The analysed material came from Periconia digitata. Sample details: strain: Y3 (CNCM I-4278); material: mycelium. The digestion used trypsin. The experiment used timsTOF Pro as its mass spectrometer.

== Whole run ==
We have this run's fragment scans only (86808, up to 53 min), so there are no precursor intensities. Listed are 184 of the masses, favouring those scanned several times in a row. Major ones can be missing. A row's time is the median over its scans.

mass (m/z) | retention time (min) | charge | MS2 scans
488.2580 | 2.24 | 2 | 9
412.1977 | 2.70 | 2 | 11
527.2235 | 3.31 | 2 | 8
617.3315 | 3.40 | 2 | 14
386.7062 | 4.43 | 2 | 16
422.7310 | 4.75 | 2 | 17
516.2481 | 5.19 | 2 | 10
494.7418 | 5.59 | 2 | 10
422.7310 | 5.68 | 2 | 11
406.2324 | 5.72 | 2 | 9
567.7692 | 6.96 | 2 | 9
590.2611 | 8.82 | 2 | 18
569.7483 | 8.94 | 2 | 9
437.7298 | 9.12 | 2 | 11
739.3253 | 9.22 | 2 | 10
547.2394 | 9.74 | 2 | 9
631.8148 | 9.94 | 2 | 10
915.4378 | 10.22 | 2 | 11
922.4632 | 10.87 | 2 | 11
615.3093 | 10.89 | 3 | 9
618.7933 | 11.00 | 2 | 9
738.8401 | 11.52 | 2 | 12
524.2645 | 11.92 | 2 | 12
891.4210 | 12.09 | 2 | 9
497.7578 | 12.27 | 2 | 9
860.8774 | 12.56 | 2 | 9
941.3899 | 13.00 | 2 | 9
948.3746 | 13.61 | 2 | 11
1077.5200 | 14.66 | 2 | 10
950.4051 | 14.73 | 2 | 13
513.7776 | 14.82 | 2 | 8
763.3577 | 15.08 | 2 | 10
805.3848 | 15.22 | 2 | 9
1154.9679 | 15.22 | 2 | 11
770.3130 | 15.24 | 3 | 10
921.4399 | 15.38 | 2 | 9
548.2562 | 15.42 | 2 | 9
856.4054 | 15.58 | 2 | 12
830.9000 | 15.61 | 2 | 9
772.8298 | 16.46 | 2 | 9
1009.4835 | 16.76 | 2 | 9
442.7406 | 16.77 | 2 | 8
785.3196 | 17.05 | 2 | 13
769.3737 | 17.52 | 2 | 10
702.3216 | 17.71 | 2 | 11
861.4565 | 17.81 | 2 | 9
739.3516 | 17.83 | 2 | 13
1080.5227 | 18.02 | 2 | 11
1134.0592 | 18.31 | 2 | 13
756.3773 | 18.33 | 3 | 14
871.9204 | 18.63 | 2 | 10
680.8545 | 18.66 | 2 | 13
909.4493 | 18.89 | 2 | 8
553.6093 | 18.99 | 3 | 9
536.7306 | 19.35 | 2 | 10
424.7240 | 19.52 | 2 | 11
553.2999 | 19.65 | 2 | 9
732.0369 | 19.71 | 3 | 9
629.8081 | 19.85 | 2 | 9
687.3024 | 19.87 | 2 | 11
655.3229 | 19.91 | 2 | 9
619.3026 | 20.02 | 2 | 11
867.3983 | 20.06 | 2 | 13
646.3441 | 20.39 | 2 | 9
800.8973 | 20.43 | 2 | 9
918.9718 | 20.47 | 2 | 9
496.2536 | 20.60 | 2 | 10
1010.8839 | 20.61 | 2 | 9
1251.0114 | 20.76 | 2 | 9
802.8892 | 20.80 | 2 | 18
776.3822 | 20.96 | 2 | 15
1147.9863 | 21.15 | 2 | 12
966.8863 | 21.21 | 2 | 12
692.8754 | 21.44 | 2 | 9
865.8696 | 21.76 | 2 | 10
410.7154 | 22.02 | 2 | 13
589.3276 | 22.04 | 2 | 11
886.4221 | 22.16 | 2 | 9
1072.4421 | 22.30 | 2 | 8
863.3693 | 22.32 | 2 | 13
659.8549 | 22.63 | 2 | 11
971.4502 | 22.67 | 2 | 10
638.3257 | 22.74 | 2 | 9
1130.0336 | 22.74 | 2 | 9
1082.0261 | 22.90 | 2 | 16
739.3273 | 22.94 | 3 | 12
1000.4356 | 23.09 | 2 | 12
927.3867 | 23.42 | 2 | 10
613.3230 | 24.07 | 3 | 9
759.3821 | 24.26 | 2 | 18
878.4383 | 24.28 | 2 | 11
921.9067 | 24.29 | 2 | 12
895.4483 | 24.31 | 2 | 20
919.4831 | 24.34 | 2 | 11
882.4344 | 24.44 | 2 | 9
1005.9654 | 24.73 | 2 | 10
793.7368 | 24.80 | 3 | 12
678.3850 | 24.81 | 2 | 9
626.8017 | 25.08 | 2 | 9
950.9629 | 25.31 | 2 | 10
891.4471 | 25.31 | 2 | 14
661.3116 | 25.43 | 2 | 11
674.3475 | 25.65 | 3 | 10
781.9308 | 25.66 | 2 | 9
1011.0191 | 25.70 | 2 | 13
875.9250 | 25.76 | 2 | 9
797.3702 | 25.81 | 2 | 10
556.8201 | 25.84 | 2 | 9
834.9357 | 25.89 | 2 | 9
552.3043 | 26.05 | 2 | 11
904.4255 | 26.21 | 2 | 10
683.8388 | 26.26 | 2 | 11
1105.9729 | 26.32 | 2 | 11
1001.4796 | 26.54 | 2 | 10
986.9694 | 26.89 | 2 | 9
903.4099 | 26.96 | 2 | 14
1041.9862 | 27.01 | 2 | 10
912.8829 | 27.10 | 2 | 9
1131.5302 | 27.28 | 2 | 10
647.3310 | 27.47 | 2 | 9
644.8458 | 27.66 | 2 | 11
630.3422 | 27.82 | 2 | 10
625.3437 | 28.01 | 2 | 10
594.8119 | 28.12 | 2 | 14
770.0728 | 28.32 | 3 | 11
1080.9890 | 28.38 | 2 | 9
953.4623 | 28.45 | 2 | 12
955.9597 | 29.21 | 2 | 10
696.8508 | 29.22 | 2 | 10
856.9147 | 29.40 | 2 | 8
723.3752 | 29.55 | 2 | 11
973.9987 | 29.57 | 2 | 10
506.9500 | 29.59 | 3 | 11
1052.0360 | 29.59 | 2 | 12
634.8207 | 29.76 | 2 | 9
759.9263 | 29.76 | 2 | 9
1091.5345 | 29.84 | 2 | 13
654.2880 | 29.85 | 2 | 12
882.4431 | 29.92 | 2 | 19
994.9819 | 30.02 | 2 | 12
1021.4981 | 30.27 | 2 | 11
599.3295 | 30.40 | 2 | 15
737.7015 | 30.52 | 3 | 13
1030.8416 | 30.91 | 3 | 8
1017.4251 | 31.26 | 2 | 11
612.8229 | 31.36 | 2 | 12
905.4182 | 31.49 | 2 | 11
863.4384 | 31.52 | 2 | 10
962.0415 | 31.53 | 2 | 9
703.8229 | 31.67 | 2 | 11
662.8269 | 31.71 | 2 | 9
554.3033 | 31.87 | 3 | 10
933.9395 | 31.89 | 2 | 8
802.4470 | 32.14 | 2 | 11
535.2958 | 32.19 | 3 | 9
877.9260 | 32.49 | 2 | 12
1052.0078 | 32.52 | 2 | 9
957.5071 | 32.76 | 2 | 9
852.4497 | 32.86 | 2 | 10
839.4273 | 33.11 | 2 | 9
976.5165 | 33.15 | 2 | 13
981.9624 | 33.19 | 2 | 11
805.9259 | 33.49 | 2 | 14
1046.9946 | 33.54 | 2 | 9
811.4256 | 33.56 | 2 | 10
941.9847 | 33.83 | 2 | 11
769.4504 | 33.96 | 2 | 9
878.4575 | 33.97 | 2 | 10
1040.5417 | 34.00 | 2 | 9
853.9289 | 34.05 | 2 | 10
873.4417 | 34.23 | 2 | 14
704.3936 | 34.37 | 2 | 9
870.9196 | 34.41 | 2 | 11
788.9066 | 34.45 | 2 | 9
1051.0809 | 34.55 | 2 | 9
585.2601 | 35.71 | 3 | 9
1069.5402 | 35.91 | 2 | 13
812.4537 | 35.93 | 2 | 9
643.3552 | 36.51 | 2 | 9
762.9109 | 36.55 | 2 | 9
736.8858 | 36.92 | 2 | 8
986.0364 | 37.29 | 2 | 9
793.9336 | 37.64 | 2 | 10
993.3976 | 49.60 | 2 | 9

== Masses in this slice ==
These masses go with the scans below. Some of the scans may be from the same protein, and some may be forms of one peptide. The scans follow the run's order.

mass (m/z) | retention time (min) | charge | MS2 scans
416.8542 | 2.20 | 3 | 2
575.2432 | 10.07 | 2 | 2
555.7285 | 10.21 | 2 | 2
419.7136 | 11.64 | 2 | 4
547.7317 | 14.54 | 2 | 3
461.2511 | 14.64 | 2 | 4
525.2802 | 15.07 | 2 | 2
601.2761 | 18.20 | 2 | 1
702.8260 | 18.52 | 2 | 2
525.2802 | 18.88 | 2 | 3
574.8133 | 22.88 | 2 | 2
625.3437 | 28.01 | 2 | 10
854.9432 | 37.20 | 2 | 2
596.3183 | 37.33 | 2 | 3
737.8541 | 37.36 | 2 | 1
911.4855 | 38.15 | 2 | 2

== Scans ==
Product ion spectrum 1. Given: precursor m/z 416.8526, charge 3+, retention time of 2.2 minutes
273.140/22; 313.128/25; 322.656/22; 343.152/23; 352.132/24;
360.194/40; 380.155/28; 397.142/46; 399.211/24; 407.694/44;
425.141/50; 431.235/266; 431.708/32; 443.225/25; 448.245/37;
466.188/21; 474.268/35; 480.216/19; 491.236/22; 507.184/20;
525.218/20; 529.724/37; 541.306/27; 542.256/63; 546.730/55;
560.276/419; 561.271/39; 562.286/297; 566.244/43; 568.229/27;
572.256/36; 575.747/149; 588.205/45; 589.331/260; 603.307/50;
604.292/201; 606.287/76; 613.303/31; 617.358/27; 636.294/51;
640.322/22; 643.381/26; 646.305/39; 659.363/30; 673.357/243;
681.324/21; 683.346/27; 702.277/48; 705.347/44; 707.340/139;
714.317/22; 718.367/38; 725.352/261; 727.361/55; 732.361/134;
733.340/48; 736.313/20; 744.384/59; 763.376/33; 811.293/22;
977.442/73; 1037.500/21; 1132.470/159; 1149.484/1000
Peptide: VGDDHYNTATR (prob. 0.99)
Identified fragments:
mz,ion
273.14,y5-17^2
425.14,int(GDDH)
431.71,y7^2
448.25,y4
480.22,y8-18^2
546.73,y9^2
562.29,y5
566.24,y10-18^2
707.34,y6-18
725.35,y6
977.44,y8
1132.47,y10-17
1149.48,y10

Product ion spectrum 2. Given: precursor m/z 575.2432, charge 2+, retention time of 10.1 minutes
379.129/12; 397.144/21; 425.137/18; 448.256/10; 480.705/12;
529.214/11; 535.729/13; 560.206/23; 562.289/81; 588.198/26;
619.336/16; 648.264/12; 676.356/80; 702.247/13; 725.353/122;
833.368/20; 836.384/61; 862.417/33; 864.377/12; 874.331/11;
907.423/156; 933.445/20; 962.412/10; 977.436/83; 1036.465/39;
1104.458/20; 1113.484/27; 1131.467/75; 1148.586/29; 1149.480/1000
Compared with scan 1, the neutral mass is about 99.06 Da lighter. Shared peaks include that scan's y4, y5, y6 and y8.
Peptide: GDDHYNTATR (prob. 0.99)
Identified fragments:
mz,ion
397.14,a4
425.14,b4
448.26,y4
480.71,y8-17^2
560.21,a5
562.29,y5
588.20,b5
702.25,b6
725.35,y6
862.42,y7
874.33,b8
977.44,y8
1149.48,precursor

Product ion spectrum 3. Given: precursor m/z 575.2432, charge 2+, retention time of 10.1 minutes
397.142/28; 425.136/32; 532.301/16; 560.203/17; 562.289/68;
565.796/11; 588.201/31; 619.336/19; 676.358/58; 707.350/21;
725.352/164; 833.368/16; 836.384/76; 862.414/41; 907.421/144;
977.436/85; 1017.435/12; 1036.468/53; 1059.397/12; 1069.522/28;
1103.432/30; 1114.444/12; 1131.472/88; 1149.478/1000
Same precursor as scan 2 and at about the same time. Shared peaks include scan 2's b4, b5, y5, y6, y7 and y8.
Peptide: GDDHYNTATR (prob. 0.90)
Identified fragments:
mz,ion
397.14,a4
425.14,b4
560.20,a5
562.29,y5
588.20,b5
725.35,y6
862.41,y7
977.44,y8
1149.48,precursor

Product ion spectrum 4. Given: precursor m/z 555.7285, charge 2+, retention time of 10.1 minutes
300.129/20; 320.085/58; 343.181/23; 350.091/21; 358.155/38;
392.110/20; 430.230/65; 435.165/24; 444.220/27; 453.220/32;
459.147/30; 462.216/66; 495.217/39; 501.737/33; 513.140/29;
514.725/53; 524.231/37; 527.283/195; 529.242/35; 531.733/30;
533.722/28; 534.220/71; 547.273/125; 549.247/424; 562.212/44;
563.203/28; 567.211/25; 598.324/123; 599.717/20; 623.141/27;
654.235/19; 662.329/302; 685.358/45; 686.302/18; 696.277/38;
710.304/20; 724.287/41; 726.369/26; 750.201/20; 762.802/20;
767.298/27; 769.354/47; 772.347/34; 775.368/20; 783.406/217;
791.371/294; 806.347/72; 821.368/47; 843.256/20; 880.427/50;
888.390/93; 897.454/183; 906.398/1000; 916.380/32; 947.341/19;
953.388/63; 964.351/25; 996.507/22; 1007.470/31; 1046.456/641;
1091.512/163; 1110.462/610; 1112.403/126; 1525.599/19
Peptide: GM[Oxidation]DELSEADK (prob. 0.99)
Identified fragments:
mz,ion
320.09,b3
358.16,int(DEL)
392.11,int(M[Oxidation]DE)
462.22,y4
534.22,a5
549.25,y5
562.21,b5
662.33,y6
791.37,y7
888.39,y8-18
906.40,y8
964.35,b9

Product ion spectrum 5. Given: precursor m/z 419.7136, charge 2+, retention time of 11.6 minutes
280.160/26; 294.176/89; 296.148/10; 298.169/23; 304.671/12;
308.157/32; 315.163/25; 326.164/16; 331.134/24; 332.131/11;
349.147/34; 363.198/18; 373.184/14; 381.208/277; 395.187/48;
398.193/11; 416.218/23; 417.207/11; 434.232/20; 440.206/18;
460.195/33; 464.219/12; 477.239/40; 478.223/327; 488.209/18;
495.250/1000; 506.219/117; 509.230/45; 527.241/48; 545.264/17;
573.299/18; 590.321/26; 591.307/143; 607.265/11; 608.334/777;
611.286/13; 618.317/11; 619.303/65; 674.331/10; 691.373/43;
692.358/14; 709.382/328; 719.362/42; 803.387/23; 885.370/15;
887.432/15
Peptide: ETINSFK (prob. 0.99)
Identified fragments:
mz,ion
294.18,y2
304.67,y5^2
315.16,int(INS)
326.16,b3-18
331.13,int(NSF-18)
349.15,int(NSF)
363.20,y3-18
381.21,y3
440.21,b4-18
477.24,y4-18
478.22,y4-17
495.25,y4
527.24,b5-18
590.32,y5-18
591.31,y5-17
608.33,y5
691.37,y6-18
692.36,y6-17
709.38,y6

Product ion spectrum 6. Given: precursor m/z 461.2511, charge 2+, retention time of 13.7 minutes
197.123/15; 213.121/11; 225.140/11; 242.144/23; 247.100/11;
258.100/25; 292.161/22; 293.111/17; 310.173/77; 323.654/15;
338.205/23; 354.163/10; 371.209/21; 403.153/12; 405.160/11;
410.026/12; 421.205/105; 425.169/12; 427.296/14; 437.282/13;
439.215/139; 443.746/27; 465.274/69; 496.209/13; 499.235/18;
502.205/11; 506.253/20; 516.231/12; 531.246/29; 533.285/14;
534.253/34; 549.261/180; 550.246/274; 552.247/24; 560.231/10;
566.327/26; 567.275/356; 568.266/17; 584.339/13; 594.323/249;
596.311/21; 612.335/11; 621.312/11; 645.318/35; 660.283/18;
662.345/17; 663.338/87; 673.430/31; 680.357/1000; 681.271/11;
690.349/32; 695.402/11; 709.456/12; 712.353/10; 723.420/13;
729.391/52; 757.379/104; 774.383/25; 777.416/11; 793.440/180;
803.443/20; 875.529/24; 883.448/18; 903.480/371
Peptide: QILQEYK (prob. 0.99)
Identified fragments:
mz,ion
242.14,b2
292.16,y2-18
293.11,int(EY)
310.17,y2
338.21,b3-17
421.21,y3-18
439.22,y3
465.27,b4-18
534.25,int(LQEY)
549.26,y4-18
550.25,y4-17
567.28,y4
584.34,a5
594.32,b5-18
612.34,b5
662.35,y5-18
663.34,y5-17
680.36,y5
757.38,b6-18
793.44,y6

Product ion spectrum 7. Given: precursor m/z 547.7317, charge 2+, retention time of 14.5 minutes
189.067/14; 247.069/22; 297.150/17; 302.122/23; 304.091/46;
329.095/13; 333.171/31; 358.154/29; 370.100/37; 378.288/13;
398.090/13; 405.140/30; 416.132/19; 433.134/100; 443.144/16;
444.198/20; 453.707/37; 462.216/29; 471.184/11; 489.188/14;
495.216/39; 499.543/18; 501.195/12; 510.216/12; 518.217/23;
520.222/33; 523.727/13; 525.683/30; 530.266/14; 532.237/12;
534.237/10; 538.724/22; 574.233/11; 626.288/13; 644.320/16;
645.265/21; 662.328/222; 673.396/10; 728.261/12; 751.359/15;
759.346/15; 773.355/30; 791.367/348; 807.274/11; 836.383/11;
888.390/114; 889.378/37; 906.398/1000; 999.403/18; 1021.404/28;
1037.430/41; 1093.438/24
Against scan 4, the neutral mass is about 15.99 Da lighter. The peaks in common include that scan's y4, y6, y7 and y8. Shifted by that mass: that scan's b3 to 304.09.
Peptide: GMDELSEADK (prob. 0.99)
Identified fragments:
mz,ion
189.07,b2
304.09,b3
333.17,y3
358.15,int(DEL)
405.14,a4
433.13,b4
444.20,y4-18
453.71,y8^2
462.22,y4
510.22,y9-18^2
538.72,precursor-18^2
644.32,y6-18
662.33,y6
773.36,y7-18
791.37,y7
888.39,y8-18
889.38,y8-17
906.40,y8
1037.43,y9

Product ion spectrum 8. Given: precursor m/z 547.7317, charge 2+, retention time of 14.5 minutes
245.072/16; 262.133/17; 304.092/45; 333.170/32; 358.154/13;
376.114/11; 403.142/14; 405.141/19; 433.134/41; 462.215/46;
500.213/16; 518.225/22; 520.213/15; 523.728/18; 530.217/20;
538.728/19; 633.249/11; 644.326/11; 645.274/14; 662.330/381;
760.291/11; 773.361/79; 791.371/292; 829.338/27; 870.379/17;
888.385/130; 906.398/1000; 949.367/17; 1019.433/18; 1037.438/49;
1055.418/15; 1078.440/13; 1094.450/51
Same precursor as scan 7 and at about the same time. The peaks in common include scan 7's b3, b4, y3, y4, y6, y7, y8 and y9.
Peptide: GMDELSEADK (prob. 0.99)
Identified fragments:
mz,ion
304.09,b3
333.17,y3
376.11,int(MDE)
403.14,int(SEAD)
405.14,a4
433.13,b4
462.22,y4
538.73,precursor-18^2
633.25,b6
662.33,y6
773.36,y7-18
791.37,y7
888.39,y8-18
906.40,y8
1019.43,y9-18
1037.44,y9
1094.45,precursor

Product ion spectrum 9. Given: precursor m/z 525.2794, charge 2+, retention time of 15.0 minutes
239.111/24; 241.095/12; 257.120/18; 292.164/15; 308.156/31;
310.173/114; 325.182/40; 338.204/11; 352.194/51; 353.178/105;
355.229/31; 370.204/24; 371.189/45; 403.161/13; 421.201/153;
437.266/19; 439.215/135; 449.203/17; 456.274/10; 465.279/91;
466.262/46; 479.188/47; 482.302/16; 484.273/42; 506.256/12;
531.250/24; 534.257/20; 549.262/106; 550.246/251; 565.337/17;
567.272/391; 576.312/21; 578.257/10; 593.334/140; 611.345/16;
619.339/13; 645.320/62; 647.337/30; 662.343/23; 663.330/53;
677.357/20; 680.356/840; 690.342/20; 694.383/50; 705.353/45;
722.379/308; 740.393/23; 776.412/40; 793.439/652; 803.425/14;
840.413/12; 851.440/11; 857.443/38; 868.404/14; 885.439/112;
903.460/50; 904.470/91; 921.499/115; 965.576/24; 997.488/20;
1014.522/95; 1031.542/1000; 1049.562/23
Compared with scan 6, the neutral mass is about 128.06 Da heavier. Shared peaks include scan 6's y2, y3, y4, y5 and y6. Moved by the same mass: scan 6's b2 to 370.20 (b3 here), b5 to 740.39 (b6 here).
Peptide: QQILQEYK (prob. 0.99)
Identified fragments:
mz,ion
239.11,b2-18
257.12,b2
292.16,y2-18
310.17,y2
352.19,b3-18
353.18,b3-17
355.23,int(QIL)
370.20,b3
371.19,int(LQE)
421.20,y3-18
439.22,y3
465.28,b4-18
466.26,b4-17
484.27,int(ILQE)
549.26,y4-18
550.25,y4-17
567.27,y4
593.33,b5-18
611.35,b5
662.34,y5-18
663.33,y5-17
680.36,y5
722.38,b6-18
740.39,b6
776.41,y6-17
793.44,y6
885.44,b7-18
904.47,y7-17
921.50,y7

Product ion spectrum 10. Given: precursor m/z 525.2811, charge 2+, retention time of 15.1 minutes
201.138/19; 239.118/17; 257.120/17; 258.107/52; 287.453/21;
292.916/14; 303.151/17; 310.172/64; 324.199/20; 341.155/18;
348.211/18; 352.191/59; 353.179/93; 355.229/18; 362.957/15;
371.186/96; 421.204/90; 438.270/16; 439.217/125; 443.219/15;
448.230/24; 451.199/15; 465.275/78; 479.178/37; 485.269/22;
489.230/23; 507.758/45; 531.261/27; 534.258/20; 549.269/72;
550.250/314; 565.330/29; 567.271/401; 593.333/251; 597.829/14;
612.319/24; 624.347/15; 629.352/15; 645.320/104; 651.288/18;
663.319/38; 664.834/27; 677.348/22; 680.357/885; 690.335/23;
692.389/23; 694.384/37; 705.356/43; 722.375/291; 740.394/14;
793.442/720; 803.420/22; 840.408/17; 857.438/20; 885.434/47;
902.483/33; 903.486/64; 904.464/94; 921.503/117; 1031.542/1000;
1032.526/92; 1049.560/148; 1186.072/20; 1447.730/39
The same precursor as scan 9 and at about the same time. Recurring here: that scan's b2, b6, y2, y3, y4, y5, y6 and y7.
Peptide: QQILQEYK (prob. 0.99)
Identified fragments:
mz,ion
239.12,b2-18
257.12,b2
258.11,int(QE)
310.17,y2
352.19,b3-18
353.18,b3-17
355.23,int(QIL)
421.20,y3-18
439.22,y3
465.28,b4-18
549.27,y4-18
550.25,y4-17
567.27,y4
593.33,b5-18
663.32,y5-17
680.36,y5
722.38,b6-18
740.39,b6
793.44,y6
885.43,b7-18
903.49,y7-18
904.46,y7-17
921.50,y7
1049.56,precursor

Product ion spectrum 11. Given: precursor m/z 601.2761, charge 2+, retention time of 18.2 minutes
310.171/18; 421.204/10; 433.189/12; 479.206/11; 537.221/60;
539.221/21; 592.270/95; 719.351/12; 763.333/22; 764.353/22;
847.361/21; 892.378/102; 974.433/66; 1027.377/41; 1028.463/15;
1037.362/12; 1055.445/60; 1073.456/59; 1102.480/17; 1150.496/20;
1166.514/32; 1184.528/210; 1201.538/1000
Peptide: VQQILQEYK with an iron(III) ion in place of three protons (+52.911 Da) (unlocalised) (prob. 0.90)
Identified fragments:
mz,ion
479.21,y7-17^2
592.27,precursor-18^2
892.38,b7
974.43,y7
1055.45,b8
1102.48,y8

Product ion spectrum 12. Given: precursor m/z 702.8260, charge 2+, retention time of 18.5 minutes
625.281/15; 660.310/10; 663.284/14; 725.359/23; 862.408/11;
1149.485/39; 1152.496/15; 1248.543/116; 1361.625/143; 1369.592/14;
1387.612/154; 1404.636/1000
Peptide: [Carbamyl]-IVGDDHYNTATR (prob. 0.40) or anything else (prob. 0.60)
Identified fragments:
mz,ion
725.36,y6
862.41,y7
1149.49,y10
1248.54,y11

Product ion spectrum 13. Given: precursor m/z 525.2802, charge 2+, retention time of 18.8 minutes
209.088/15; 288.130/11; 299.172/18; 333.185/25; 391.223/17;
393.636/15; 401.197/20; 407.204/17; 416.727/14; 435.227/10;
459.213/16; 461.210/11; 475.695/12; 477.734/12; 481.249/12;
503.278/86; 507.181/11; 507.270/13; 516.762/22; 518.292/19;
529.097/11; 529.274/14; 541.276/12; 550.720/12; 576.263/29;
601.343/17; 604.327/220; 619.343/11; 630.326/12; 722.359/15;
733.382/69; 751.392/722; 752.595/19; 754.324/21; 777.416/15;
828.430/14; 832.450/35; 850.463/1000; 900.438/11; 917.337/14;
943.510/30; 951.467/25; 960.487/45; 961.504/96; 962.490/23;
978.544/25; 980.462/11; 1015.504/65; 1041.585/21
Peptide: AQVFTGIEGK (prob. 0.99)
Identified fragments:
mz,ion
299.17,b3
416.73,y8-18^2
481.25,y9-17^2
503.28,y5
516.76,precursor-17^2
529.27,b5-18
604.33,y6
733.38,y7-18
751.39,y7
828.43,b8-18
832.45,y8-18
850.46,y8
961.50,y9-17
978.54,y9

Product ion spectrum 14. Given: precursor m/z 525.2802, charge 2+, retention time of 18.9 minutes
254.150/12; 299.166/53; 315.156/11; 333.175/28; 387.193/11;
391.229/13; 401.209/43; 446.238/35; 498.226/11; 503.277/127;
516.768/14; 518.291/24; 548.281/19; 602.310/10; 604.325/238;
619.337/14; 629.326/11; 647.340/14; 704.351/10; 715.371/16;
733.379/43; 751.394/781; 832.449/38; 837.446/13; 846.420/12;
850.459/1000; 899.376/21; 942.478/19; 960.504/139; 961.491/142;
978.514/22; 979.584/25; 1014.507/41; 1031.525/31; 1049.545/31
Same precursor as scan 13 and at about the same time. Shared peaks include that scan's b3, y5, y6, y7 and y8.
Peptide: AQVFTGIEGK (prob. 0.99)
Identified fragments:
mz,ion
299.17,b3
333.18,y3
446.24,b4
503.28,y5
516.77,precursor-17^2
604.33,y6
733.38,y7-18
751.39,y7
832.45,y8-18
846.42,b8
850.46,y8
960.50,y9-18
961.49,y9-17
978.51,y9

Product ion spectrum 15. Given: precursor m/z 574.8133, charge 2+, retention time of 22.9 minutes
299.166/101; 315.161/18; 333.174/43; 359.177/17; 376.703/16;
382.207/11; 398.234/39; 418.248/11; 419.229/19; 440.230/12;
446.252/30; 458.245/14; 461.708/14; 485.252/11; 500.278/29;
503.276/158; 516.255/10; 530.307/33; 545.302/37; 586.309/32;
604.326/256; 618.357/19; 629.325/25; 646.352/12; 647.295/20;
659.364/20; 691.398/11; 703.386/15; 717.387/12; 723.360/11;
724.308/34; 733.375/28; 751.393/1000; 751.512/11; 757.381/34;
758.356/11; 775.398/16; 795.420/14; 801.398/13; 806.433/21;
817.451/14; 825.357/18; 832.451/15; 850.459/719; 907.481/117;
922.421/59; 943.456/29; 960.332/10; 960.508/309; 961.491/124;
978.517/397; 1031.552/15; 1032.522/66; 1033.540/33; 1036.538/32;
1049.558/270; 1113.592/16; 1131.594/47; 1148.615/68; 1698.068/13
Relative to scan 13, the neutral mass is about 99.07 Da heavier. Shared peaks include scan 13's y5, y6, y7 and y8. Shifted by that mass: that scan's b3 to 398.23 (b4 here).
Peptide: VAQVFTGIEGK (prob. 0.99)
Identified fragments:
mz,ion
299.17,b3
315.16,y3-18
333.17,y3
398.23,b4
446.25,y4
503.28,y5
545.30,b5
586.31,y6-18
604.33,y6
618.36,a6
629.33,b6-17
646.35,b6
733.38,y7-18
751.39,y7
832.45,y8-18
850.46,y8
960.51,y9-18
961.49,y9-17
978.52,y9
1031.55,y10-18
1032.52,y10-17
1049.56,y10
1148.62,precursor

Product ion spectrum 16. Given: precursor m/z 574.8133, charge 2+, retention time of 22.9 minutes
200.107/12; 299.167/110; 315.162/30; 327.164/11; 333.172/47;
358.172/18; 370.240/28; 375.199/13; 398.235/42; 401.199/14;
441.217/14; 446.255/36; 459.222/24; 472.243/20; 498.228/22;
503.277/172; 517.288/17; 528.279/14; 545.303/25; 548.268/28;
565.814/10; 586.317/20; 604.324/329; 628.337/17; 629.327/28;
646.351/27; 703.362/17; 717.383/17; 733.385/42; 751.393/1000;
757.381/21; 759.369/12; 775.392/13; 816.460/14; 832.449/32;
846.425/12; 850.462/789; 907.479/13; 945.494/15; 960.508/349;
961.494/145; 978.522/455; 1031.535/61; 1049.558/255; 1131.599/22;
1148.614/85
Same precursor as scan 15 and at about the same time. The peaks in common include that scan's y3, y4, y5, y6, y7, y8, y9 and y10.
Peptide: VAQVFTGIEGK (prob. 0.99)
Identified fragments:
mz,ion
299.17,b3
315.16,y3-18
333.17,y3
370.24,a4
375.20,int(QVF)
398.24,b4
401.20,int(TGIE)
446.26,y4
503.28,y5
528.28,b5-17
545.30,b5
565.81,precursor-18^2
586.32,y6-18
604.32,y6
628.34,b6-18
629.33,b6-17
646.35,b6
703.36,b7
733.39,y7-18
751.39,y7
816.46,b8
832.45,y8-18
850.46,y8
945.49,b9
960.51,y9-18
961.49,y9-17
978.52,y9
1031.54,y10-18
1049.56,y10
1148.61,precursor

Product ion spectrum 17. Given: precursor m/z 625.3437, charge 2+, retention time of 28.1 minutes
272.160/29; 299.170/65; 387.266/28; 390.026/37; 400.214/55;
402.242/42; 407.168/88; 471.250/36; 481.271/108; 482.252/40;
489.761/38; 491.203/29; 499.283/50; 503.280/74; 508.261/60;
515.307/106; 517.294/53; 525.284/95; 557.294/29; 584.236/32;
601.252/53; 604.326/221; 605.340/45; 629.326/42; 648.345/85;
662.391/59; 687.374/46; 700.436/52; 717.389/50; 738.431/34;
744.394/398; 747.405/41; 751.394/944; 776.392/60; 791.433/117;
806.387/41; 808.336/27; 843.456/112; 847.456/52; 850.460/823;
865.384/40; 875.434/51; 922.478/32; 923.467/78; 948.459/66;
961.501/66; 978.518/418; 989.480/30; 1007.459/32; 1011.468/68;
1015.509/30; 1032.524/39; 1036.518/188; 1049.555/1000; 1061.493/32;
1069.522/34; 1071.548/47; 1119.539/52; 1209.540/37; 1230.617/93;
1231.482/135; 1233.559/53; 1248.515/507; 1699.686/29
Relative to scan 15, the neutral mass is about 101.06 Da heavier. Recurring here: scan 15's y5, y6, y7, y8, y9 and y10. Moved by the same mass: scan 15's b4 to 499.28 (b5 here), b6 to 747.41 (b7 here).
Peptide: TVAQVFTGIEGK (prob. 0.99)
Identified fragments:
mz,ion
272.16,b3
299.17,int(VAQ)
400.21,b4
481.27,b5-18
482.25,b5-17
489.76,y9^2
499.28,b5
503.28,y5
525.28,y10^2
604.33,y6
629.33,b6-17
747.41,b7
751.39,y7
850.46,y8
961.50,y9-17
978.52,y9
1032.52,y10-17
1049.56,y10

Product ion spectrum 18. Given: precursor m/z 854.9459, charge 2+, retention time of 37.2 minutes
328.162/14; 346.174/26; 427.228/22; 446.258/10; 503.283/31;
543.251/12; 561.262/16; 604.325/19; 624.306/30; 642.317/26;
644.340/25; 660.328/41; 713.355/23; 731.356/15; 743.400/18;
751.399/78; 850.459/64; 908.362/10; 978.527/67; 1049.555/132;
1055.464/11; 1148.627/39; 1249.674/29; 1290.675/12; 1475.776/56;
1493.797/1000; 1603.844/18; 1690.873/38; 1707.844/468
Relative to scan 17, the neutral mass is about 459.20 Da heavier. The peaks in common include that scan's y5, y6, y7, y8, y9 and y10. Shifted by that mass: that scan's b3 to 731.36 (b7 here).
Peptide: SQPFTVAQVFTGIEGK (prob. 0.99)
Identified fragments:
mz,ion
328.16,int(PFT-18)
346.17,int(PFT)
446.26,y4
503.28,y5
543.25,b5-18
561.26,b5
604.33,y6
642.32,b6-18
644.34,int(PFTVAQ)
660.33,b6
713.36,b7-18
731.36,b7
751.40,y7
850.46,y8
978.53,y9
1049.56,y10
1148.63,y11
1249.67,y12
1475.78,y14-18
1493.80,y14
1603.84,y15-18

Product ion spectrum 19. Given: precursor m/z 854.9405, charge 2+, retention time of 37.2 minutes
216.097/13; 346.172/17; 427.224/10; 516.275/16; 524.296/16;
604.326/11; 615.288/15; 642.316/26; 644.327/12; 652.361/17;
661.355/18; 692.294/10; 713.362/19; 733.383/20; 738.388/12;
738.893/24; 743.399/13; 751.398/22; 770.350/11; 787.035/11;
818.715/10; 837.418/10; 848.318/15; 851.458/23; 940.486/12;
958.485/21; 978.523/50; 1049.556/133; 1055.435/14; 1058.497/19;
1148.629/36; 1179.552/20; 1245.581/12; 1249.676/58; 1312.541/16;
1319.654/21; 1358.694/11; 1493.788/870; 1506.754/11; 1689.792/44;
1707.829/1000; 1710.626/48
Same precursor as scan 18 and at about the same time. The peaks in common include that scan's y6, y7, y9, y10, y11, y12 and y14.
Peptide: SQPFTVAQVFTGIEGK (prob. 0.90)
Identified fragments:
mz,ion
216.10,b2
346.17,int(PFT)
516.28,y10-18^2
604.33,y6
642.32,b6-18
713.36,b7-18
733.38,y7-18
738.39,y14-18^2
738.89,y14-17^2
751.40,y7
940.49,b9-18
958.49,b9
978.52,y9
1049.56,y10
1148.63,y11
1249.68,y12
1358.69,b13-18
1493.79,y14

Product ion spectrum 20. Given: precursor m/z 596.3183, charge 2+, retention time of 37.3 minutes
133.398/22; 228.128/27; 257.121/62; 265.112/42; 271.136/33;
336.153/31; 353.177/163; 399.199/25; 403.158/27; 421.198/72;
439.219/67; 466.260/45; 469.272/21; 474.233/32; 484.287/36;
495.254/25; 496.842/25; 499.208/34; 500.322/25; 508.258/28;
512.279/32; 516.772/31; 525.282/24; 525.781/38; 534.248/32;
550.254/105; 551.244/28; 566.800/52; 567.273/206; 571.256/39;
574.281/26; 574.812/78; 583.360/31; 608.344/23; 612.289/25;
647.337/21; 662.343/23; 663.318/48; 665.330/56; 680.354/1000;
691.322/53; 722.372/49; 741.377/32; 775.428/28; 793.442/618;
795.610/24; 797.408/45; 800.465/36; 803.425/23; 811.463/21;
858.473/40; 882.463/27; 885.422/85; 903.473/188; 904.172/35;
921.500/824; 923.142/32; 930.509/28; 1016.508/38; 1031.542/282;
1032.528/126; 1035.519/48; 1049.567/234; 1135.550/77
Against scan 10, this peptide measures about 142.07 Da heavier. The peaks in common include that scan's y3, y4, y5, y6 and y7. Shifted by that mass: scan 10's b2 to 399.20 (b3 here), b6 to 882.46 (b7 here).
Peptide: [Carbamyl]-VQQILQEYK (prob. 0.85) or anything else (prob. 0.15)
Identified fragments:
mz,ion
257.12,int(QQ)
271.14,b2
399.20,b3
439.22,y3
484.29,a4
495.25,b4-17
512.28,b4
516.77,y8-17^2
525.28,y8^2
550.25,y4-17
567.27,y4
608.34,b5-17
662.34,y5-18
680.35,y5
775.43,y6-18
793.44,y6
882.46,b7
921.50,y7
1031.54,y8-18
1032.53,y8-17
1049.57,y8

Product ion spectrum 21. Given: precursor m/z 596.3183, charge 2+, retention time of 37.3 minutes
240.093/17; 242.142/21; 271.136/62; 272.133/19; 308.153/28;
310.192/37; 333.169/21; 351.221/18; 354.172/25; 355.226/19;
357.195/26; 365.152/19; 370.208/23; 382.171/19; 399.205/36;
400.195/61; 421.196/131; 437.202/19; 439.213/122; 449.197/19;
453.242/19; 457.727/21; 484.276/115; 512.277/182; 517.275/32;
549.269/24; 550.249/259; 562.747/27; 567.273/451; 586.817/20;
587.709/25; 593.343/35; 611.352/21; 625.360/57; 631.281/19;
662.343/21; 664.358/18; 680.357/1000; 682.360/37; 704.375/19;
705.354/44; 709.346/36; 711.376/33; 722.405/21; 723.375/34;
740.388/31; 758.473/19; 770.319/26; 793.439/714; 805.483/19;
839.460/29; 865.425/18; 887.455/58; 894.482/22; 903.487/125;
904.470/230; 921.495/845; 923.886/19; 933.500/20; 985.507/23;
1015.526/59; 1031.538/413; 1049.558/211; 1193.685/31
The same precursor as scan 20 and at about the same time. Shared peaks include scan 20's b2, b4, y3, y4, y5, y6, y7 and y8.
Peptide: [Carbamyl]-VQQILQEYK (prob. 0.90)
Identified fragments:
mz,ion
271.14,b2
370.21,int(QQI)
382.17,b3-17
439.21,y3
484.28,int(ILQE)
512.28,b4
549.27,y4-18
550.25,y4-17
567.27,y4
625.36,b5
662.34,y5-18
680.36,y5
793.44,y6
865.43,b7-17
903.49,y7-18
904.47,y7-17
921.50,y7
1031.54,y8-18
1049.56,y8

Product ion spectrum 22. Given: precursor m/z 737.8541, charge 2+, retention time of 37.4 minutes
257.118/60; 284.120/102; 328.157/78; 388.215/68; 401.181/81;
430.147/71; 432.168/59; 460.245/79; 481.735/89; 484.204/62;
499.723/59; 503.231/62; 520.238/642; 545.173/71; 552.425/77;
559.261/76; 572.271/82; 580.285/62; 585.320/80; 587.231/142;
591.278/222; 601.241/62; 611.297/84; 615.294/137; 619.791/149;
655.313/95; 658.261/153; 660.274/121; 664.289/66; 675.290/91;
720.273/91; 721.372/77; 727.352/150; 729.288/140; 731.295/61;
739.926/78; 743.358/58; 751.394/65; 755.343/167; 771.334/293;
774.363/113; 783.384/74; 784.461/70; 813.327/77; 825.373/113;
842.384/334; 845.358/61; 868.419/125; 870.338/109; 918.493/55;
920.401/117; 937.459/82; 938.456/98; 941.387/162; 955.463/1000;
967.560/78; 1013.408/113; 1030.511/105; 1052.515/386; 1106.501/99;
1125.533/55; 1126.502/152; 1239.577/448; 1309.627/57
Peptide: AILAGEGDDLPEGAF (prob. 0.90)
Identified fragments:
mz,ion
284.12,int(PEG)
520.24,y5
727.35,b8
842.38,b9
845.36,y8-18
920.40,y9
937.46,b10-18
955.46,b10
1052.52,b11
1309.63,b14

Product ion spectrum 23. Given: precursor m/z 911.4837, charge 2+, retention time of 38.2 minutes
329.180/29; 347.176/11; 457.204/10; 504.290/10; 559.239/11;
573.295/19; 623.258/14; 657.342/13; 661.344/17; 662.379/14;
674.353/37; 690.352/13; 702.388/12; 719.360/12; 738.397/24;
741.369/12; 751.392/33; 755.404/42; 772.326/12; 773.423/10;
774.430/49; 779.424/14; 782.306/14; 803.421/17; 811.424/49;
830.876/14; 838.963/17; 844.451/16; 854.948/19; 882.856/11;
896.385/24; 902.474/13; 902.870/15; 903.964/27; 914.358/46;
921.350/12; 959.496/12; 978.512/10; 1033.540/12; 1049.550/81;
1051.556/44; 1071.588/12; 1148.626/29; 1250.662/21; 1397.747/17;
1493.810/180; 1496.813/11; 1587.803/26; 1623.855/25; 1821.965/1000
Relative to scan 18, this peptide measures about 113.08 Da heavier. Shared peaks include that scan's y7, y9, y10, y11 and y14. Shifted by that mass: scan 18's b5 to 674.35 (b6 here), b7 to 844.45 (b8 here).
Peptide: LSQPFTVAQVFTGIEGK (prob. 0.99)
Identified fragments:
mz,ion
329.18,b3
573.30,b5
674.35,b6
690.35,y13-17^2
738.40,y14-18^2
751.39,y7
755.40,b7-18
773.42,b7
811.42,y15^2
844.45,b8
854.95,y16^2
902.47,precursor-18^2
978.51,y9
1049.55,y10
1071.59,b10
1148.63,y11
1493.81,y14
1821.97,precursor

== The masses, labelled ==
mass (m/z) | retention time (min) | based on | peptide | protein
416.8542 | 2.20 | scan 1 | VGDDHYNTATR | ATP synthase subunit beta (A0A9W4U8R2)
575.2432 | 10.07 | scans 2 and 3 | GDDHYNTATR | ATP synthase subunit beta (A0A9W4U8R2)
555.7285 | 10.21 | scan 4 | GM[Oxidation]DELSEADK | ATP synthase subunit beta (A0A9W4U8R2)
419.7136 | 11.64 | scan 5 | ETINSFK | ATP synthase subunit beta (A0A9W4U8R2)
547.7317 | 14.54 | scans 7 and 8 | GMDELSEADK | ATP synthase subunit beta (A0A9W4U8R2)
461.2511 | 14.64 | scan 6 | QILQEYK | ATP synthase subunit beta (A0A9W4U8R2)
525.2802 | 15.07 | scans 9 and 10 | QQILQEYK | ATP synthase subunit beta (A0A9W4U8R2)
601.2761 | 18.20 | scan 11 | VQQILQEYK with an iron(III) ion in place of three protons (+52.911 Da); the site is not settled | ATP synthase subunit beta (A0A9W4U8R2)
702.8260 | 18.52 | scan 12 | [Carbamyl]-IVGDDHYNTATR (only a guess) | ATP synthase subunit beta (A0A9W4U8R2), if the peptide is right
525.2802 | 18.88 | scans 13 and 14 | AQVFTGIEGK | ATP synthase subunit beta (A0A9W4U8R2)
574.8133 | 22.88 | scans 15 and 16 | VAQVFTGIEGK | ATP synthase subunit beta (A0A9W4U8R2)
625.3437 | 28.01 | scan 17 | TVAQVFTGIEGK | ATP synthase subunit beta (A0A9W4U8R2)
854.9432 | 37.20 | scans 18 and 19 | SQPFTVAQVFTGIEGK | ATP synthase subunit beta (A0A9W4U8R2)
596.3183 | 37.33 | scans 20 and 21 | [Carbamyl]-VQQILQEYK | ATP synthase subunit beta (A0A9W4U8R2)
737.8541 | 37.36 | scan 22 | AILAGEGDDLPEGAF | ATP synthase subunit beta (A0A9W4U8R2)
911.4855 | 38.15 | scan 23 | LSQPFTVAQVFTGIEGK | ATP synthase subunit beta (A0A9W4U8R2)

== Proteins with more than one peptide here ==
- Scans 1, 2, 3, 4, 5, 6, 7, 8, 9, 10, 11, 13, 14, 15, 16, 17, 18, 19, 20, 21, 22 and 23: 13 peptides of ATP synthase subunit beta (PDIGIT_LOCUS4140, A0A9W4U8R2). These scans cover residues 399-418, 428-437, 450-466 and 472-493 of its 516 residues. Scan 12 may belong here too.